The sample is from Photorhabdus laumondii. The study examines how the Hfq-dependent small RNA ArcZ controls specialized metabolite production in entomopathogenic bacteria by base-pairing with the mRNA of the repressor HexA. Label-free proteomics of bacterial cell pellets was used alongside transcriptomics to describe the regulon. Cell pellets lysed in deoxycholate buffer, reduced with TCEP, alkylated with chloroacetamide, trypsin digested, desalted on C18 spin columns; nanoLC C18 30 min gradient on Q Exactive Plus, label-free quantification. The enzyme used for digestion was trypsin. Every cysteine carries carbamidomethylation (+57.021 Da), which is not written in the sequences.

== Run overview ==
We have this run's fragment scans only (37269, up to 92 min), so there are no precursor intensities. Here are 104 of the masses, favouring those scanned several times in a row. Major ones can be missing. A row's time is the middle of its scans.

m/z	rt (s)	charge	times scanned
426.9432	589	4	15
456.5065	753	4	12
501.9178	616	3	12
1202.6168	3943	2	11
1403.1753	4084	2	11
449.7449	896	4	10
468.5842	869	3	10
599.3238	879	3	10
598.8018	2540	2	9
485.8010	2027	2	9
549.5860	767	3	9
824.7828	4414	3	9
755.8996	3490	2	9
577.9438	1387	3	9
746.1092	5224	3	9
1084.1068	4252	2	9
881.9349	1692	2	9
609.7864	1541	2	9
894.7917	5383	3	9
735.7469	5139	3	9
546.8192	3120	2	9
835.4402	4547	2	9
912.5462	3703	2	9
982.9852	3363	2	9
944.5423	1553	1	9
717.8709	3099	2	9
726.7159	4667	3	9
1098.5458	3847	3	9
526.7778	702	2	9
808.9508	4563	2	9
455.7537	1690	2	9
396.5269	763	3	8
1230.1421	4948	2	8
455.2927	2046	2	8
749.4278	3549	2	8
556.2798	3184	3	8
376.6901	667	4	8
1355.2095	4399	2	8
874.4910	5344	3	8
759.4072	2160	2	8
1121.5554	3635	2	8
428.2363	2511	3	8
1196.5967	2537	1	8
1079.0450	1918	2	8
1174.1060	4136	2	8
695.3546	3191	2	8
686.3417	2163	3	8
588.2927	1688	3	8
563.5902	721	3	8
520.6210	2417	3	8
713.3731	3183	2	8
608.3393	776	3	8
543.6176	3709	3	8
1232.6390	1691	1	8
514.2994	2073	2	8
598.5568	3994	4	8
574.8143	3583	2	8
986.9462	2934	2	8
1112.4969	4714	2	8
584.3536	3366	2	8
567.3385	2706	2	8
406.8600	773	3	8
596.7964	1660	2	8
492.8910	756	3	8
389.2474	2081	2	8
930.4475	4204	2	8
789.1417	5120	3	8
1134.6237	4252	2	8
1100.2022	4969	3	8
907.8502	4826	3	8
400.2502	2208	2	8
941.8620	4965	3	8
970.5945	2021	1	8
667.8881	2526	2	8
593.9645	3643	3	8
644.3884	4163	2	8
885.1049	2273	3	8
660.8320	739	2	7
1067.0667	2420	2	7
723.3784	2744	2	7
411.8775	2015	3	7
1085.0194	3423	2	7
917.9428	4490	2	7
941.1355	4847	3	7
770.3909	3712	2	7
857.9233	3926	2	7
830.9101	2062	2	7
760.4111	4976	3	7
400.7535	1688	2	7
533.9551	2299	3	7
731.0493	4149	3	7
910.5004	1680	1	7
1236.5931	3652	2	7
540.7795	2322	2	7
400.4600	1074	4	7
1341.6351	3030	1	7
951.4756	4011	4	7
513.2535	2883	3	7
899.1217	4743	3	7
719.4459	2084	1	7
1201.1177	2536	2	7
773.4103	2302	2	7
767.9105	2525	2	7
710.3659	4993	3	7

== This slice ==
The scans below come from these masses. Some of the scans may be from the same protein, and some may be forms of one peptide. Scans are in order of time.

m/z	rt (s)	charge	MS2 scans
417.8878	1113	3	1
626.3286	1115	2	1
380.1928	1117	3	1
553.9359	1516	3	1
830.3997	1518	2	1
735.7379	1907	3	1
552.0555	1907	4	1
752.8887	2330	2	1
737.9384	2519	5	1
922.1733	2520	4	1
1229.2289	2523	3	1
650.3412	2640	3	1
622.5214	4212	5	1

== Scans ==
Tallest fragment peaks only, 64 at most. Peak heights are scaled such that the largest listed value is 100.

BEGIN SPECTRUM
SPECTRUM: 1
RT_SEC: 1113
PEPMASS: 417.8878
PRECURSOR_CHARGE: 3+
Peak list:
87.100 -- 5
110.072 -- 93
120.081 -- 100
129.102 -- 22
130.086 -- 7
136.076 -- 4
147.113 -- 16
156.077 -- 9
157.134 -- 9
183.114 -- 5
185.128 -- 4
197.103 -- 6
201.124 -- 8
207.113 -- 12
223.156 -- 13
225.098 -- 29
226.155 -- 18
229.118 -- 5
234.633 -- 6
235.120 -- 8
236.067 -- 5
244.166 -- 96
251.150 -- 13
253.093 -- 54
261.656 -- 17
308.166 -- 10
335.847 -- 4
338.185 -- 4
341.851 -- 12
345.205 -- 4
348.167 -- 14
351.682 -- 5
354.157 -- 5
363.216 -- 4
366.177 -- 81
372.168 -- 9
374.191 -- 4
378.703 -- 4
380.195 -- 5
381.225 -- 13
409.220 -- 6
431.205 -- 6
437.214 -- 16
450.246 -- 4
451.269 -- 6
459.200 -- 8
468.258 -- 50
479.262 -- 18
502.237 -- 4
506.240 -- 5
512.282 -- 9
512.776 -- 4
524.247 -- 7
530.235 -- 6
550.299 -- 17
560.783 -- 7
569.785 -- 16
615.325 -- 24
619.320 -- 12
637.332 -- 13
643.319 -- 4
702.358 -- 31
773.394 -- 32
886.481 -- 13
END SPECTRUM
Assignments:
147.113 y(1)
244.166 y(2)
381.225 y(3)
468.258 y(4)
234.633 y(4)^2+
615.325 y(5)
308.166 y(5)^2+
702.358 y(6)
351.682 y(6)^2+
773.394 y(7)
886.481 y(8)
341.851 y(9)^3+
569.785 y(10)^2+
380.195 y(10)^3+
229.118 b(2)
366.177 b(3)
479.262 b(4)
550.299 b(5)
637.332 b(6)
129.102 y(1)-H2O
130.086 y(1)-NH3
226.155 y(2)-H2O
363.216 y(3)-H2O
450.246 y(4)-H2O
560.783 y(10)-H2O^2+
348.167 b(3)-H2O
619.320 b(6)-H2O
201.124 a(2)
338.185 a(3)
451.269 a(4)
157.134 int. IA-CO
185.128 int. IA
197.103 int. SH-CO
223.156 int. HI-CO
225.098 int. SH
235.120 int. HP
251.150 int. HI
253.093 int. DH
354.157 int. FSH-H2O
372.168 int. FSH
409.220 int. HIAS
437.214 int. DHIA
459.200 int. SFSH
110.072 H immonium
120.081 F immonium
Possible sequences:
* LDHIASFSHPK (99%)

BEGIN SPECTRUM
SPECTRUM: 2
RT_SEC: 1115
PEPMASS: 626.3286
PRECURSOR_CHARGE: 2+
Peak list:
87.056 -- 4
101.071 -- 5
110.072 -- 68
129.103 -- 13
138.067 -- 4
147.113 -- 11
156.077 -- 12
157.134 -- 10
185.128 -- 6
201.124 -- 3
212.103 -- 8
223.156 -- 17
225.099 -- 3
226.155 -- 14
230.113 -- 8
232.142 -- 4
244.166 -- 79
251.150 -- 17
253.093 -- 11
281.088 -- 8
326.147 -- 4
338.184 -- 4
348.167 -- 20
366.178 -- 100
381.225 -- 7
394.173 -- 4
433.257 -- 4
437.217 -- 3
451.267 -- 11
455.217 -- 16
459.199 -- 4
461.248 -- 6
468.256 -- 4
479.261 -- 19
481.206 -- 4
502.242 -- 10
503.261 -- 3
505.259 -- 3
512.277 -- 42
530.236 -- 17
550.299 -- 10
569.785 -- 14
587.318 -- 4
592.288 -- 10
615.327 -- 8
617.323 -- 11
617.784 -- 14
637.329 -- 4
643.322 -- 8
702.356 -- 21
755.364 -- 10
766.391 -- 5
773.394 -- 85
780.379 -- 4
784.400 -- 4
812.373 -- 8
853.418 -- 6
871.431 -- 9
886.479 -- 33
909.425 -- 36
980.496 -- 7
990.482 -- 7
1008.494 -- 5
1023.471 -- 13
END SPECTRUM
The same neutral mass as scan 1, in a different charge state and at about the same time. Shared peaks include that scan's y(2), y(3), y(4), y(5), y(6), y(7), y(8) and y(10)^2+.
Assignments:
147.113 y(1)
244.166 y(2)
381.225 y(3)
468.256 y(4)
615.327 y(5)
702.356 y(6)
773.394 y(7)
886.479 y(8)
512.277 y(9)^2+
569.785 y(10)^2+
366.178 b(3)
479.261 b(4)
550.299 b(5)
637.329 b(6)
784.400 b(7)
871.431 b(8)
1008.494 b(9)
129.103 y(1)-H2O
226.155 y(2)-H2O
348.167 b(3)-H2O
461.248 b(4)-H2O
766.391 b(7)-H2O
853.418 b(8)-H2O
990.482 b(9)-H2O
201.124 a(2)
338.184 a(3)
451.267 a(4)
980.496 a(9)
617.323 parent-H2O^2+
157.134 int. IA-CO
185.128 int. IA
223.156 int. HI-CO
225.099 int. SH
251.150 int. HI
253.093 int. DH
437.217 int. DHIA
459.199 int. SFSH
110.072 H immonium
Possible sequences:
* LDHIASFSHPK (99%)

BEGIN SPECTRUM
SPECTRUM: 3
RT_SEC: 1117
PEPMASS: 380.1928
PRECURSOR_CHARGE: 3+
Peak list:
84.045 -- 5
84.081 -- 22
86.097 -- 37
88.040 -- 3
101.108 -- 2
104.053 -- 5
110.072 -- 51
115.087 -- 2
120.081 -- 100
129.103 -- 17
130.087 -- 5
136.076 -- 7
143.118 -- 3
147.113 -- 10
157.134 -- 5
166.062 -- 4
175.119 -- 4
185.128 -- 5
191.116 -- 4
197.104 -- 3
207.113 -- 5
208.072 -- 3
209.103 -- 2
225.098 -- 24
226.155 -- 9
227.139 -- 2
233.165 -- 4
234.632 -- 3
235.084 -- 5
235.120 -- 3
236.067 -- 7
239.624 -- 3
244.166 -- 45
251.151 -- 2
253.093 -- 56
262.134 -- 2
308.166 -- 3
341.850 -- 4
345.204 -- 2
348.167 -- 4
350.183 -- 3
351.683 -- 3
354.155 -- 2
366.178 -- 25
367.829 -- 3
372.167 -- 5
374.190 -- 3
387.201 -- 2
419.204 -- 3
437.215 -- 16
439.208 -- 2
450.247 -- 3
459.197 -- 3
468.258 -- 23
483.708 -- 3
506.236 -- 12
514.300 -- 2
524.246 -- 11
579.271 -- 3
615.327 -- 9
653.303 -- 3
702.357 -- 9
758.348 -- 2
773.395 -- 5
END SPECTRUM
Relative to scan 1, this peptide measures about 113.09 Da lighter. The peaks in common include that scan's y(4), y(4)^2+, y(5), y(5)^2+, y(6), y(6)^2+, y(7) and y(9)^3+. Shifted by that mass: that scan's b(3) to 253.093 (b(2) here), b(4) to 366.178 (b(3) here), b(5) to 437.215 (b(4) here), b(6) to 524.246 (b(5) here).
Assignments:
147.113 y(1)
244.166 y(2)
191.116 y(3)^2+
468.258 y(4)
234.632 y(4)^2+
615.327 y(5)
308.166 y(5)^2+
702.357 y(6)
351.683 y(6)^2+
773.395 y(7)
387.201 y(7)^2+
341.850 y(9)^3+
253.093 b(2)
366.178 b(3)
437.215 b(4)
524.246 b(5)
758.348 b(7)
129.103 y(1)-H2O
130.087 y(1)-NH3
226.155 y(2)-H2O
227.139 y(2)-NH3
450.247 y(4)-H2O
235.084 b(2)-H2O
348.167 b(3)-H2O
419.204 b(4)-H2O
506.236 b(5)-H2O
653.303 b(6)-H2O
88.040 a(1)
225.098 a(2)
374.190 parent-H2O^3+
157.134 int. IA-CO
185.128 int. IA
235.120 int. HP
251.151 int. HI
354.155 int. FSH-H2O
372.167 int. FSH
459.197 int. SFSH
84.081 K-NH3 immonium
86.097 L/I immonium
101.108 K immonium
110.072 H immonium
120.081 F immonium
Possible sequences:
* DHIASFSHPK (99%)

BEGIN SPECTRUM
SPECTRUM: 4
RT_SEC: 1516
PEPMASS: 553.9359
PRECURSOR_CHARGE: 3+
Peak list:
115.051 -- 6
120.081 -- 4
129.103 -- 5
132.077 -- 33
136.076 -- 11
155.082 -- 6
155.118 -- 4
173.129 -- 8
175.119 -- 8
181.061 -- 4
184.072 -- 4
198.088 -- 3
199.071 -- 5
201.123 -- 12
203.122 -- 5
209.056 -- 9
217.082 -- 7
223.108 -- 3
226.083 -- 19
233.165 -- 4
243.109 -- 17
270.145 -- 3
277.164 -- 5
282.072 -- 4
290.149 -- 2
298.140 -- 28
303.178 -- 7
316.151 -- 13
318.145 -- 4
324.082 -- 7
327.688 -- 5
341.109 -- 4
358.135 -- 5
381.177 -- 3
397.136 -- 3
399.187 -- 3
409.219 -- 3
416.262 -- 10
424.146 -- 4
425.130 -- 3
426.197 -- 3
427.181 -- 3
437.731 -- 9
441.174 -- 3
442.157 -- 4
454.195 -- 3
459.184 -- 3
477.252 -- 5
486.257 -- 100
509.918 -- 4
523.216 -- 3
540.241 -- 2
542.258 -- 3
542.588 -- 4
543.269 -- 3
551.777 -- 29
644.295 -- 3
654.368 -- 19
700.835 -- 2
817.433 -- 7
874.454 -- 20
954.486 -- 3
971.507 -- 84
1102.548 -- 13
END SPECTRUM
Assignments:
175.119 y(1)
303.178 y(2)
416.262 y(3)
277.164 y(4)^2+
654.368 y(5)
327.688 y(5)^2+
817.433 y(6)
409.219 y(6)^2+
874.454 y(7)
437.731 y(7)^2+
971.507 y(8)
486.257 y(8)^2+
1102.548 y(9)
551.777 y(9)^2+
243.109 b(2)
358.135 b(3)
459.184 b(4)
954.486 y(8)-NH3
477.252 y(8)-H2O^2+
543.269 y(9)-NH3^2+
700.835 y(12)-NH3^2+
226.083 b(2)-NH3
341.109 b(3)-NH3
441.174 b(4)-H2O
442.157 b(4)-NH3
540.241 b(5)-H2O
155.082 int. PG
173.129 int. TV-CO
199.071 int. DT-H2O
201.123 int. TV
217.082 int. DT
298.140 int. DTV-H2O
316.151 int. DTV
318.145 int. PGY
136.076 Y immonium
Possible sequences:
* NQDTVMPGYTHLQR (99%)

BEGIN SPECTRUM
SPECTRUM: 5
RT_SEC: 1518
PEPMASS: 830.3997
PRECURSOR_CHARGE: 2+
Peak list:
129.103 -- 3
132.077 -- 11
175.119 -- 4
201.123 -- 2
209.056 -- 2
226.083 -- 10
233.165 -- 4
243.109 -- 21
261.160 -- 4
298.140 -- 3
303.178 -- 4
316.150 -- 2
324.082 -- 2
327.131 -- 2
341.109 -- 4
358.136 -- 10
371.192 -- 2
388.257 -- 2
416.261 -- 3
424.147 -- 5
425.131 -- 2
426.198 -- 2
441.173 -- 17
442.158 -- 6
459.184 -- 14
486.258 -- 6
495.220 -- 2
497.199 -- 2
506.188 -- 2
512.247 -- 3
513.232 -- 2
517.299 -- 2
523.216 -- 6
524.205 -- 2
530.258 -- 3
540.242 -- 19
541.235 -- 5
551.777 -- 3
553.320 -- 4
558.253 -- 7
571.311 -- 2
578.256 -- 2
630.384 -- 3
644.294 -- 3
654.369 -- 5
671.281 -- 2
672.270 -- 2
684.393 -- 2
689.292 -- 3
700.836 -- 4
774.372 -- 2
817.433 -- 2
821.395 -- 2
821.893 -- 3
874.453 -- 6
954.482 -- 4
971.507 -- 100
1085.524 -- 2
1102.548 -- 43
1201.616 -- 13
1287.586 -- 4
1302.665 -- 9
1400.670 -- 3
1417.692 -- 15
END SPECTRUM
The same neutral mass as scan 4, at another charge and at about the same time. Recurring here: scan 4's y(3), y(5), y(6), y(7), y(8), y(8)^2+, y(9) and y(9)^2+.
Assignments:
175.119 y(1)
303.178 y(2)
416.261 y(3)
553.320 y(4)
654.369 y(5)
817.433 y(6)
874.453 y(7)
971.507 y(8)
486.258 y(8)^2+
1102.548 y(9)
551.777 y(9)^2+
1201.616 y(10)
1302.665 y(11)
1417.692 y(12)
243.109 b(2)
358.136 b(3)
459.184 b(4)
558.253 b(5)
689.292 b(6)
954.482 y(8)-NH3
1085.524 y(9)-NH3
1400.670 y(12)-NH3
700.836 y(12)-NH3^2+
226.083 b(2)-NH3
341.109 b(3)-NH3
441.173 b(4)-H2O
442.158 b(4)-NH3
540.242 b(5)-H2O
671.281 b(6)-H2O
672.270 b(6)-NH3
530.258 a(5)
821.395 parent-H2O^2+
821.893 parent-NH3^2+
201.123 int. TV
298.140 int. DTV-H2O
316.150 int. DTV
Possible sequences:
* NQDTVMPGYTHLQR (99%)

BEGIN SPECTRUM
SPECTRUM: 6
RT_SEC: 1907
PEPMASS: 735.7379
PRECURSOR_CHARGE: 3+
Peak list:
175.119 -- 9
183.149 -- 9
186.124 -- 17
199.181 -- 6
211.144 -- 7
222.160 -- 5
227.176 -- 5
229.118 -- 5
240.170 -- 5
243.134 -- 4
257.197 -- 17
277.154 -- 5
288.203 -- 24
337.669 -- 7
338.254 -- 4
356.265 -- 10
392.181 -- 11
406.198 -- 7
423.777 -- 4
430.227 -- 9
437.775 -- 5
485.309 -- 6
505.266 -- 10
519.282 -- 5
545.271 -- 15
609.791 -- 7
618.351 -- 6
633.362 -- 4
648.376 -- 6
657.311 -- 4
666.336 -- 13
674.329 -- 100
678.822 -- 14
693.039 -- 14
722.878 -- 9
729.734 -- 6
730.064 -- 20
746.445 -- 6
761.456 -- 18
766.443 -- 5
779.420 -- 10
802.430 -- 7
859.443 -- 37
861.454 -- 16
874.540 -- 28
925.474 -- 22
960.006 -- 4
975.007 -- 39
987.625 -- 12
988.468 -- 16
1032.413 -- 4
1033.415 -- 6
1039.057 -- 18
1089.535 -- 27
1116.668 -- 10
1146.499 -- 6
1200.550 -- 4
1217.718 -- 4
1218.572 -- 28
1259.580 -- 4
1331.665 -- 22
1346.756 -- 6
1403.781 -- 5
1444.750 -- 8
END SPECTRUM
Assignments:
175.119 y(1)
288.203 y(2)
674.329 y(5)
337.669 y(5)^2+
802.430 y(6)
859.443 y(7)
430.227 y(7)^2+
1089.535 y(9)
545.271 y(9)^2+
1218.572 y(10)
609.791 y(10)^2+
1331.665 y(11)
666.336 y(11)^2+
1444.750 y(12)
722.878 y(12)^2+
779.420 y(13)^2+
925.474 y(15)^2+
975.007 y(16)^2+
1039.057 y(17)^2+
693.039 y(17)^3+
257.197 b(2)
356.265 b(3)
485.309 b(4)
648.376 b(5)
761.456 b(6)
874.540 b(7)
437.775 b(7)^2+
987.625 b(8)
1116.668 b(9)
1217.718 b(10)
1346.756 b(11)
1403.781 b(12)
766.443 b(13)^2+
240.170 b(2)-NH3
338.254 b(3)-H2O
729.734 parent-H2O^3+
730.064 parent-NH3^3+
186.124 int. GK
199.181 int. LI-CO
227.176 int. LI
229.118 int. VE
243.134 int. IE
277.154 int. YL
392.181 int. VEY
406.198 int. EYL
505.266 int. VEYL
519.282 int. EYLI
Possible sequences:
* KKVEYLIIETEGKPCELR (99%)

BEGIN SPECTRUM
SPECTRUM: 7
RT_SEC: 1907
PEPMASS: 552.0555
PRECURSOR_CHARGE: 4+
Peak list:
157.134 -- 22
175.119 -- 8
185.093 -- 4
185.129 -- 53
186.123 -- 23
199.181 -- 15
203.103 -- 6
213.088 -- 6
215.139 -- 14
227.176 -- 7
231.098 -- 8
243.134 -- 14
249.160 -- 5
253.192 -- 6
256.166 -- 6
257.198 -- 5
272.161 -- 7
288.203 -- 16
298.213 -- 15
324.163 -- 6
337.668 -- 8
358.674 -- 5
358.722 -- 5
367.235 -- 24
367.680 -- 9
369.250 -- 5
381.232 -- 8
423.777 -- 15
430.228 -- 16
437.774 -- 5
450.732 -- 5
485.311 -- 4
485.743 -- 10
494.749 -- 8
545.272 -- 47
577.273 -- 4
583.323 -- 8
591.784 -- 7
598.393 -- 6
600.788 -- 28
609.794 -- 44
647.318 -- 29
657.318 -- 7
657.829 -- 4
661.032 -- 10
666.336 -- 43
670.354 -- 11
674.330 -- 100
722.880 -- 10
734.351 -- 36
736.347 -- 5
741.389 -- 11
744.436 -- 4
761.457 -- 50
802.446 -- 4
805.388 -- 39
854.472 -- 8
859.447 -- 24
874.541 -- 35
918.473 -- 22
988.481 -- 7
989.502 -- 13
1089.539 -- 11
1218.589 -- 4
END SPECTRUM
Same neutral mass as scan 6, at another charge and at about the same time. Shared peaks include scan 6's y(7), y(7)^2+, y(9), y(9)^2+, y(10), y(10)^2+, y(11)^2+ and y(12)^2+.
Assignments:
175.119 y(1)
288.203 y(2)
577.273 y(4)
674.330 y(5)
337.668 y(5)^2+
859.447 y(7)
430.228 y(7)^2+
988.481 y(8)
494.749 y(8)^2+
1089.539 y(9)
545.272 y(9)^2+
1218.589 y(10)
609.794 y(10)^2+
666.336 y(11)^2+
722.880 y(12)^2+
257.198 b(2)
485.311 b(4)
761.457 b(6)
381.232 b(6)^2+
874.541 b(7)
437.774 b(7)^2+
485.743 y(8)-H2O^2+
600.788 y(10)-H2O^2+
657.829 y(11)-NH3^2+
744.436 b(6)-NH3
186.123 int. GK
199.181 int. LI-CO
203.103 int. ET-CO
213.088 int. ET-H2O
215.139 int. IE-CO
227.176 int. LI
231.098 int. ET
243.134 int. IE
Possible sequences:
* KKVEYLIIETEGKPCELR (99%)

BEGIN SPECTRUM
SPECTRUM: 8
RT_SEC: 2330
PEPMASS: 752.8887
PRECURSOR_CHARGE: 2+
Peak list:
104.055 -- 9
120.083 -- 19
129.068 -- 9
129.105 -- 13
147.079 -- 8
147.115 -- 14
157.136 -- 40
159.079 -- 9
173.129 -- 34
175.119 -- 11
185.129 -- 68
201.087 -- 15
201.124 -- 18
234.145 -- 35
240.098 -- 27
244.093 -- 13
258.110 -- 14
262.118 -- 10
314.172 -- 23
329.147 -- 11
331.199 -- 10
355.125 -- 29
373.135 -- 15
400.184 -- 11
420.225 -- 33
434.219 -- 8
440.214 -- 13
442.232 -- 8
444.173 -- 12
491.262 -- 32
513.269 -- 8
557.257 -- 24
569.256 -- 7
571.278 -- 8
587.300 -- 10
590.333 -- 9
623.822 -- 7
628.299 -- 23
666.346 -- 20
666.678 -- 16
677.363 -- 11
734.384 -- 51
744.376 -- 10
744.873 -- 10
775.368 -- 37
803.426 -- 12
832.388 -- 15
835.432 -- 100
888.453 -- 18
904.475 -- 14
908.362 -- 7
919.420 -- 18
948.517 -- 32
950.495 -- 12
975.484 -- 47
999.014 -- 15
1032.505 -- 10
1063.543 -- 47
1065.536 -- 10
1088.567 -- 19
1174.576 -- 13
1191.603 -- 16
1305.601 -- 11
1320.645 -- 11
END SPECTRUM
Assignments:
147.115 y(1)
234.145 y(2)
420.225 y(3)
491.262 y(4)
590.333 y(5)
677.363 y(6)
734.384 y(7)
835.432 y(8)
948.517 y(9)
1063.543 y(10)
1191.603 y(11)
1320.645 y(12)
185.129 b(2)
314.172 b(3)
442.232 b(4)
557.257 b(5)
129.105 y(1)-H2O
1174.576 y(11)-NH3
587.300 y(11)-H2O^2+
157.136 a(2)
744.376 parent-NH3^2+
159.079 int. TG
201.087 int. AE
240.098 int. EQ-H2O
244.093 int. QD
258.110 int. EQ
329.147 int. AEQ
355.125 int. EQD-H2O
373.135 int. EQD
444.173 int. AEQD
744.873 parent-NH3^2+ 13C
Possible sequences:
* LAEQDITGSVAWSK (99%)

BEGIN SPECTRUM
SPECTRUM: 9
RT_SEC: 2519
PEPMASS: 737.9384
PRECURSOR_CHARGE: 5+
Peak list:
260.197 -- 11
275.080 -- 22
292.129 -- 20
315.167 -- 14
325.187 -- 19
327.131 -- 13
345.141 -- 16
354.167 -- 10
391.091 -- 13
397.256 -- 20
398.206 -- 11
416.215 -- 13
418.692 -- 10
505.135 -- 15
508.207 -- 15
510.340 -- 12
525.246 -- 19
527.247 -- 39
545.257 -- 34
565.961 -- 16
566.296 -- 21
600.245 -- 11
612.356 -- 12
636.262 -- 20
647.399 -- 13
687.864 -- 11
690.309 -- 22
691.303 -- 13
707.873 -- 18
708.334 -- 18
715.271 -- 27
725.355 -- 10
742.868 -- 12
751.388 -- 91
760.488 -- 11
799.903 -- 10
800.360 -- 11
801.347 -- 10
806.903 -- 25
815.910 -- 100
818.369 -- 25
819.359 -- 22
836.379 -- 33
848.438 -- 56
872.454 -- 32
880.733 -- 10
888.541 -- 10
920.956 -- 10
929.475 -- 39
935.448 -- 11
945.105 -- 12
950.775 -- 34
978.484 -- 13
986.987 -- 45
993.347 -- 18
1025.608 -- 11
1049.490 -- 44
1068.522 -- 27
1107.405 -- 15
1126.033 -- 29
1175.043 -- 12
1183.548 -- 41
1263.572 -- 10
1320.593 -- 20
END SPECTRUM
Assignments:
260.197 y(2)
397.256 y(3)
510.340 y(4)
647.399 y(5)
760.488 y(6)
888.541 y(7)
1025.608 y(8)
707.873 y(11)^2+
751.388 y(12)^2+
815.910 y(13)^2+
872.454 y(14)^2+
929.475 y(15)^2+
986.987 y(16)^2+
1068.522 y(17)^2+
1126.033 y(18)^2+
1183.548 y(19)^2+
1263.572 y(20)^2+
880.733 y(21)^3+
950.775 y(23)^3+
315.167 b(3)
416.215 b(4)
545.257 b(5)
836.379 b(7)
1320.593 b(11)
806.903 y(13)-H2O^2+
920.956 y(15)-NH3^2+
978.484 y(16)-NH3^2+
1175.043 y(19)-NH3^2+
398.206 b(4)-H2O
527.247 b(5)-H2O
690.309 b(6)-H2O
818.369 b(7)-H2O
819.359 b(7)-NH3
275.080 int. NC
292.129 int. YQ
325.187 int. PIN
327.131 int. NTE-H2O
345.141 int. NTE
391.091 int. CDD
505.135 int. NCDD
508.207 int. NTEY
600.245 int. PINCD
715.271 int. PINCDD
691.303 b(6)-H2O 13C
Possible sequences:
* SINTEYQPINCDDYDNLESTCQHQLHLHIK (99%)

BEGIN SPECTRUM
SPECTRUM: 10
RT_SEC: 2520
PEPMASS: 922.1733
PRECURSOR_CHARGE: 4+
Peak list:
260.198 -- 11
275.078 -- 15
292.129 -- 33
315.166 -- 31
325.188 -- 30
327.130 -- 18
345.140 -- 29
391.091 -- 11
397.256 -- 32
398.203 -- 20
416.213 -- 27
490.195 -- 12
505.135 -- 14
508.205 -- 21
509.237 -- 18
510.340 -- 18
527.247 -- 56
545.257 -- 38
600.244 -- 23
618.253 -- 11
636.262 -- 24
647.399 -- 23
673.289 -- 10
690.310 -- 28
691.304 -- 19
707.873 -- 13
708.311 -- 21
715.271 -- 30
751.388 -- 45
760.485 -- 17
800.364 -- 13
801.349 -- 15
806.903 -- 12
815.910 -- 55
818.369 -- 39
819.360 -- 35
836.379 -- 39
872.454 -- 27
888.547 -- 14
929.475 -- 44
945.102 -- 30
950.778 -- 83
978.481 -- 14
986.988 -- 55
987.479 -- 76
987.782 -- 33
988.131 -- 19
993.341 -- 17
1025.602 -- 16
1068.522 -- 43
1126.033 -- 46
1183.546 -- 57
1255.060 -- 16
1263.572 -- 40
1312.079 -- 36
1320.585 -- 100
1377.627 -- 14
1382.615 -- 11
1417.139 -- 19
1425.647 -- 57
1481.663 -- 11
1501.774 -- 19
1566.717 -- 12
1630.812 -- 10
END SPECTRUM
Same neutral mass as scan 9, in a different charge state and at about the same time. Shared peaks include scan 9's y(14)^2+, y(15)^2+, y(16)^2+, y(17)^2+, y(18)^2+, y(19)^2+, y(20)^2+ and y(23)^3+.
Assignments:
260.198 y(2)
397.256 y(3)
510.340 y(4)
647.399 y(5)
760.485 y(6)
888.547 y(7)
1025.602 y(8)
707.873 y(11)^2+
1501.774 y(12)
751.388 y(12)^2+
1630.812 y(13)
815.910 y(13)^2+
872.454 y(14)^2+
929.475 y(15)^2+
986.988 y(16)^2+
1068.522 y(17)^2+
1126.033 y(18)^2+
1183.546 y(19)^2+
1263.572 y(20)^2+
1425.647 y(23)^2+
950.778 y(23)^3+
315.166 b(3)
416.213 b(4)
545.257 b(5)
836.379 b(7)
1320.585 b(11)
806.903 y(13)-H2O^2+
978.481 y(16)-NH3^2+
1312.079 y(21)-NH3^2+
1417.139 y(23)-NH3^2+
398.203 b(4)-H2O
527.247 b(5)-H2O
690.310 b(6)-H2O
818.369 b(7)-H2O
819.360 b(7)-NH3
275.078 int. NC
292.129 int. YQ
325.188 int. PIN
327.130 int. NTE-H2O
345.140 int. NTE
391.091 int. CDD
505.135 int. NCDD
508.205 int. NTEY
600.244 int. PINCD
715.271 int. PINCDD
691.304 b(6)-H2O 13C
987.479 y(16)^2+ 13C
Possible sequences:
* SINTEYQPINCDDYDNLESTCQHQLHLHIK (99%)

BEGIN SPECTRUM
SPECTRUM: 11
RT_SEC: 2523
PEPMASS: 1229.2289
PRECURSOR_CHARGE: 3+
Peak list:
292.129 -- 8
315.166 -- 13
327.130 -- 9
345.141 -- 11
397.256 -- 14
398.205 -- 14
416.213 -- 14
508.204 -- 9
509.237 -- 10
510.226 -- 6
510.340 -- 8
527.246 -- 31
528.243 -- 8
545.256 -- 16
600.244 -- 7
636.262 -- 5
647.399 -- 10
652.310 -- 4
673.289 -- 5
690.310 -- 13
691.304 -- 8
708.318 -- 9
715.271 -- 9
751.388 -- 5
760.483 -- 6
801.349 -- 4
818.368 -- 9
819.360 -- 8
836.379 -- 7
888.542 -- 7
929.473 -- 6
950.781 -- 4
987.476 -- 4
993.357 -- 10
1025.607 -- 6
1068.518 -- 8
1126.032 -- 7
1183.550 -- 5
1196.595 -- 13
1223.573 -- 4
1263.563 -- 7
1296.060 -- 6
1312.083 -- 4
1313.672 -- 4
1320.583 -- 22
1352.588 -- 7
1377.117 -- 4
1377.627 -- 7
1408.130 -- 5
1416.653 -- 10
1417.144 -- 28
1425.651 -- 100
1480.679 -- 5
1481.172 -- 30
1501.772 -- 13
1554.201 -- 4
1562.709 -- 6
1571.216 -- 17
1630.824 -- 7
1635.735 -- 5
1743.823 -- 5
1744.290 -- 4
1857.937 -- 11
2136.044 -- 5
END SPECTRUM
Same neutral mass as scan 10, in a different charge state and at about the same time. The peaks in common include scan 10's y(12)^2+, y(13), y(15)^2+, y(17)^2+, y(18)^2+, y(19)^2+, y(20)^2+ and y(23)^2+.
Assignments:
397.256 y(3)
510.340 y(4)
647.399 y(5)
760.483 y(6)
888.542 y(7)
1025.607 y(8)
1501.772 y(12)
751.388 y(12)^2+
1630.824 y(13)
1857.937 y(15)
929.473 y(15)^2+
2136.044 y(17)
1068.518 y(17)^2+
1126.032 y(18)^2+
1183.550 y(19)^2+
1263.563 y(20)^2+
1377.117 y(22)^2+
1425.651 y(23)^2+
1571.216 y(25)^2+
1635.735 y(26)^2+
315.166 b(3)
416.213 b(4)
545.256 b(5)
708.318 b(6)
836.379 b(7)
1320.583 b(11)
1416.653 y(23)-H2O^2+
1417.144 y(23)-NH3^2+
1480.679 y(24)-H2O^2+
1481.172 y(24)-NH3^2+
1562.709 y(25)-NH3^2+
398.205 b(4)-H2O
527.246 b(5)-H2O
690.310 b(6)-H2O
818.368 b(7)-H2O
819.360 b(7)-NH3
292.129 int. YQ
327.130 int. NTE-H2O
345.141 int. NTE
508.204 int. NTEY
600.244 int. PINCD
715.271 int. PINCDD
528.243 b(5)-H2O 13C
691.304 b(6)-H2O 13C
1377.627 y(22)^2+ 13C
Possible sequences:
* SINTEYQPINCDDYDNLESTCQHQLHLHIK (99%)

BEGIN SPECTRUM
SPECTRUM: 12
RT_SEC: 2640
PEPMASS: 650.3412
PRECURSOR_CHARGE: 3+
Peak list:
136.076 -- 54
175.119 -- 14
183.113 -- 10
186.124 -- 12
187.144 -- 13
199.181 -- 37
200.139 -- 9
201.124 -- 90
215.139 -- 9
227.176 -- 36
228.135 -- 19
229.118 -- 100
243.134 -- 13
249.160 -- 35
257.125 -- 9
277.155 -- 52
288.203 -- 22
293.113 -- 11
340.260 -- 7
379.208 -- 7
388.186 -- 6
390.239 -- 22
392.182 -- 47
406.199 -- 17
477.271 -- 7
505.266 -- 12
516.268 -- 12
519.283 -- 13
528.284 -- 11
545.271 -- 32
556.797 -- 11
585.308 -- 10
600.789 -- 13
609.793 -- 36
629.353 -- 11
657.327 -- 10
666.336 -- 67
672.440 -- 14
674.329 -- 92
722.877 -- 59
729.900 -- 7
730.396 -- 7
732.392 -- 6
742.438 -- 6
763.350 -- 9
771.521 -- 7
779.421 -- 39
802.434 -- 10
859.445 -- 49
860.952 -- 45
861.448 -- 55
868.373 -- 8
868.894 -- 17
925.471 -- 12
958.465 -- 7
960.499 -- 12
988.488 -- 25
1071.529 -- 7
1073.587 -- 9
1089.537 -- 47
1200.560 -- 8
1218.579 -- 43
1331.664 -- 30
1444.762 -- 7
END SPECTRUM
Against scan 6, this peptide measures about 256.19 Da lighter. The peaks in common include that scan's y(9)^2+, y(10), y(10)^2+, y(11), y(11)^2+, y(12)^2+, y(13)^2+ and y(15)^2+. Moved by the same mass: that scan's b(4) to 229.118 (b(2) here), b(5) to 392.182 (b(3) here), b(6) to 505.266 (b(4) here).
Assignments:
175.119 y(1)
288.203 y(2)
674.329 y(5)
859.445 y(7)
988.488 y(8)
1089.537 y(9)
545.271 y(9)^2+
1218.579 y(10)
609.793 y(10)^2+
1331.664 y(11)
666.336 y(11)^2+
722.877 y(12)^2+
779.421 y(13)^2+
860.952 y(14)^2+
925.471 y(15)^2+
229.118 b(2)
392.182 b(3)
505.266 b(4)
1071.529 y(9)-H2O
1200.560 y(10)-H2O
600.789 y(10)-H2O^2+
201.124 a(2)
477.271 a(4)
186.124 int. GK
199.181 int. LI-CO
215.139 int. IE-CO
227.176 int. LI
243.134 int. IE
249.160 int. YL-CO
277.155 int. YL
293.113 int. EY
340.260 int. LII
388.186 int. EYL-H2O
390.239 int. YLI
406.199 int. EYL
519.283 int. EYLI
136.076 Y immonium
861.448 y(14)^2+ 13C
Possible sequences:
* VEYLIIETEGKPCELR (99%)

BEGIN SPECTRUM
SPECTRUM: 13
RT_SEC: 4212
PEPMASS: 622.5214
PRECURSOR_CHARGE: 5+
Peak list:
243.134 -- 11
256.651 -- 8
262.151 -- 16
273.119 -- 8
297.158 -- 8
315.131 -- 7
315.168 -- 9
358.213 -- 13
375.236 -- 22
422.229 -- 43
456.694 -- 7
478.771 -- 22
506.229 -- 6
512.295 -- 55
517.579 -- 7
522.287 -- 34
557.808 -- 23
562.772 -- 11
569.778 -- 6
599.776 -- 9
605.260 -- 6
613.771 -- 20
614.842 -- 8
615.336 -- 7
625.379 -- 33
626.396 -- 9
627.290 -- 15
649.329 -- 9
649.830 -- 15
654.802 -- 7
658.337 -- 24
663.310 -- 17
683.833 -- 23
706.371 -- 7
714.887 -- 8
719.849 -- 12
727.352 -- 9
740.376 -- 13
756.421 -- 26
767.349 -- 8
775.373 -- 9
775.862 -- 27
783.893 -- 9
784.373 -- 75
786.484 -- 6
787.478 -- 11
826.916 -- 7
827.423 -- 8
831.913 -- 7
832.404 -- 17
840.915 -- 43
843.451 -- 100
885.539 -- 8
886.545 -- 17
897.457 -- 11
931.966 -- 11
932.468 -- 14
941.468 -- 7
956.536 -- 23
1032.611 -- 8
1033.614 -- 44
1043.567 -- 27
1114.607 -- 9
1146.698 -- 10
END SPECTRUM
Assignments:
262.151 y(2)
375.236 y(3)
512.295 y(4)
256.651 y(4)^2+
625.379 y(5)
756.421 y(6)
843.451 y(7)
422.229 y(7)^2+
956.536 y(8)
478.771 y(8)^2+
1043.567 y(9)
522.287 y(9)^2+
1114.607 y(10)
557.808 y(10)^2+
714.887 y(13)^2+
315.168 b(3)
613.771 b(11)^2+
663.310 b(12)^2+
719.849 b(13)^2+
784.373 b(14)^2+
840.915 b(15)^2+
897.457 b(16)^2+
358.213 y(3)-NH3
649.830 y(12)-NH3^2+
706.371 y(13)-NH3^2+
297.158 b(3)-H2O
605.260 b(11)-NH3^2+
654.802 b(12)-NH3^2+
775.373 b(14)-H2O^2+
775.862 b(14)-NH3^2+
831.913 b(15)-H2O^2+
832.404 b(15)-NH3^2+
931.966 b(17)-H2O^2+
932.468 b(17)-NH3^2+
243.134 int. LE
273.119 int. SNA
Possible sequences:
* NSLDSVSDRDHVLELLSNASISMIHLSR (99%)

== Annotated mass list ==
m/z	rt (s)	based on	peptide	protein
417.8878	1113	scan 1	LDHIASFSHPK	rof
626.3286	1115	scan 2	LDHIASFSHPK	rof
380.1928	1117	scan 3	DHIASFSHPK	rof
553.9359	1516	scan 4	NQDTVMPGYTHLQR	argH
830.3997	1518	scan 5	NQDTVMPGYTHLQR	argH
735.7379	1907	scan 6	KKVEYLIIETEGKPCELR	rof
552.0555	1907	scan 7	KKVEYLIIETEGKPCELR	rof
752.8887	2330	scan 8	LAEQDITGSVAWSK	argH
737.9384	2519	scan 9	SINTEYQPINCDDYDNLESTCQHQLHLHIK	rof
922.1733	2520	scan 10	SINTEYQPINCDDYDNLESTCQHQLHLHIK	rof
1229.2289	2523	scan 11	SINTEYQPINCDDYDNLESTCQHQLHLHIK	rof
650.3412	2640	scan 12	VEYLIIETEGKPCELR	rof
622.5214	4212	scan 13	NSLDSVSDRDHVLELLSNASISMIHLSR	argH

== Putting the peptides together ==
- Scans 1, 2, 3, 6, 7, 9, 10, 11 and 12: 5 peptides of Rho-binding antiterminator (rof, A0A6L9JK68). These scans cover residues 2-31 and 49-77 of its 88 residues.
- Scans 4, 5, 8 and 13: 3 peptides of Argininosuccinate lyase (argH, Q7MYD9). These scans cover residues 29-42, 146-159 and 224-251 of its 459 residues.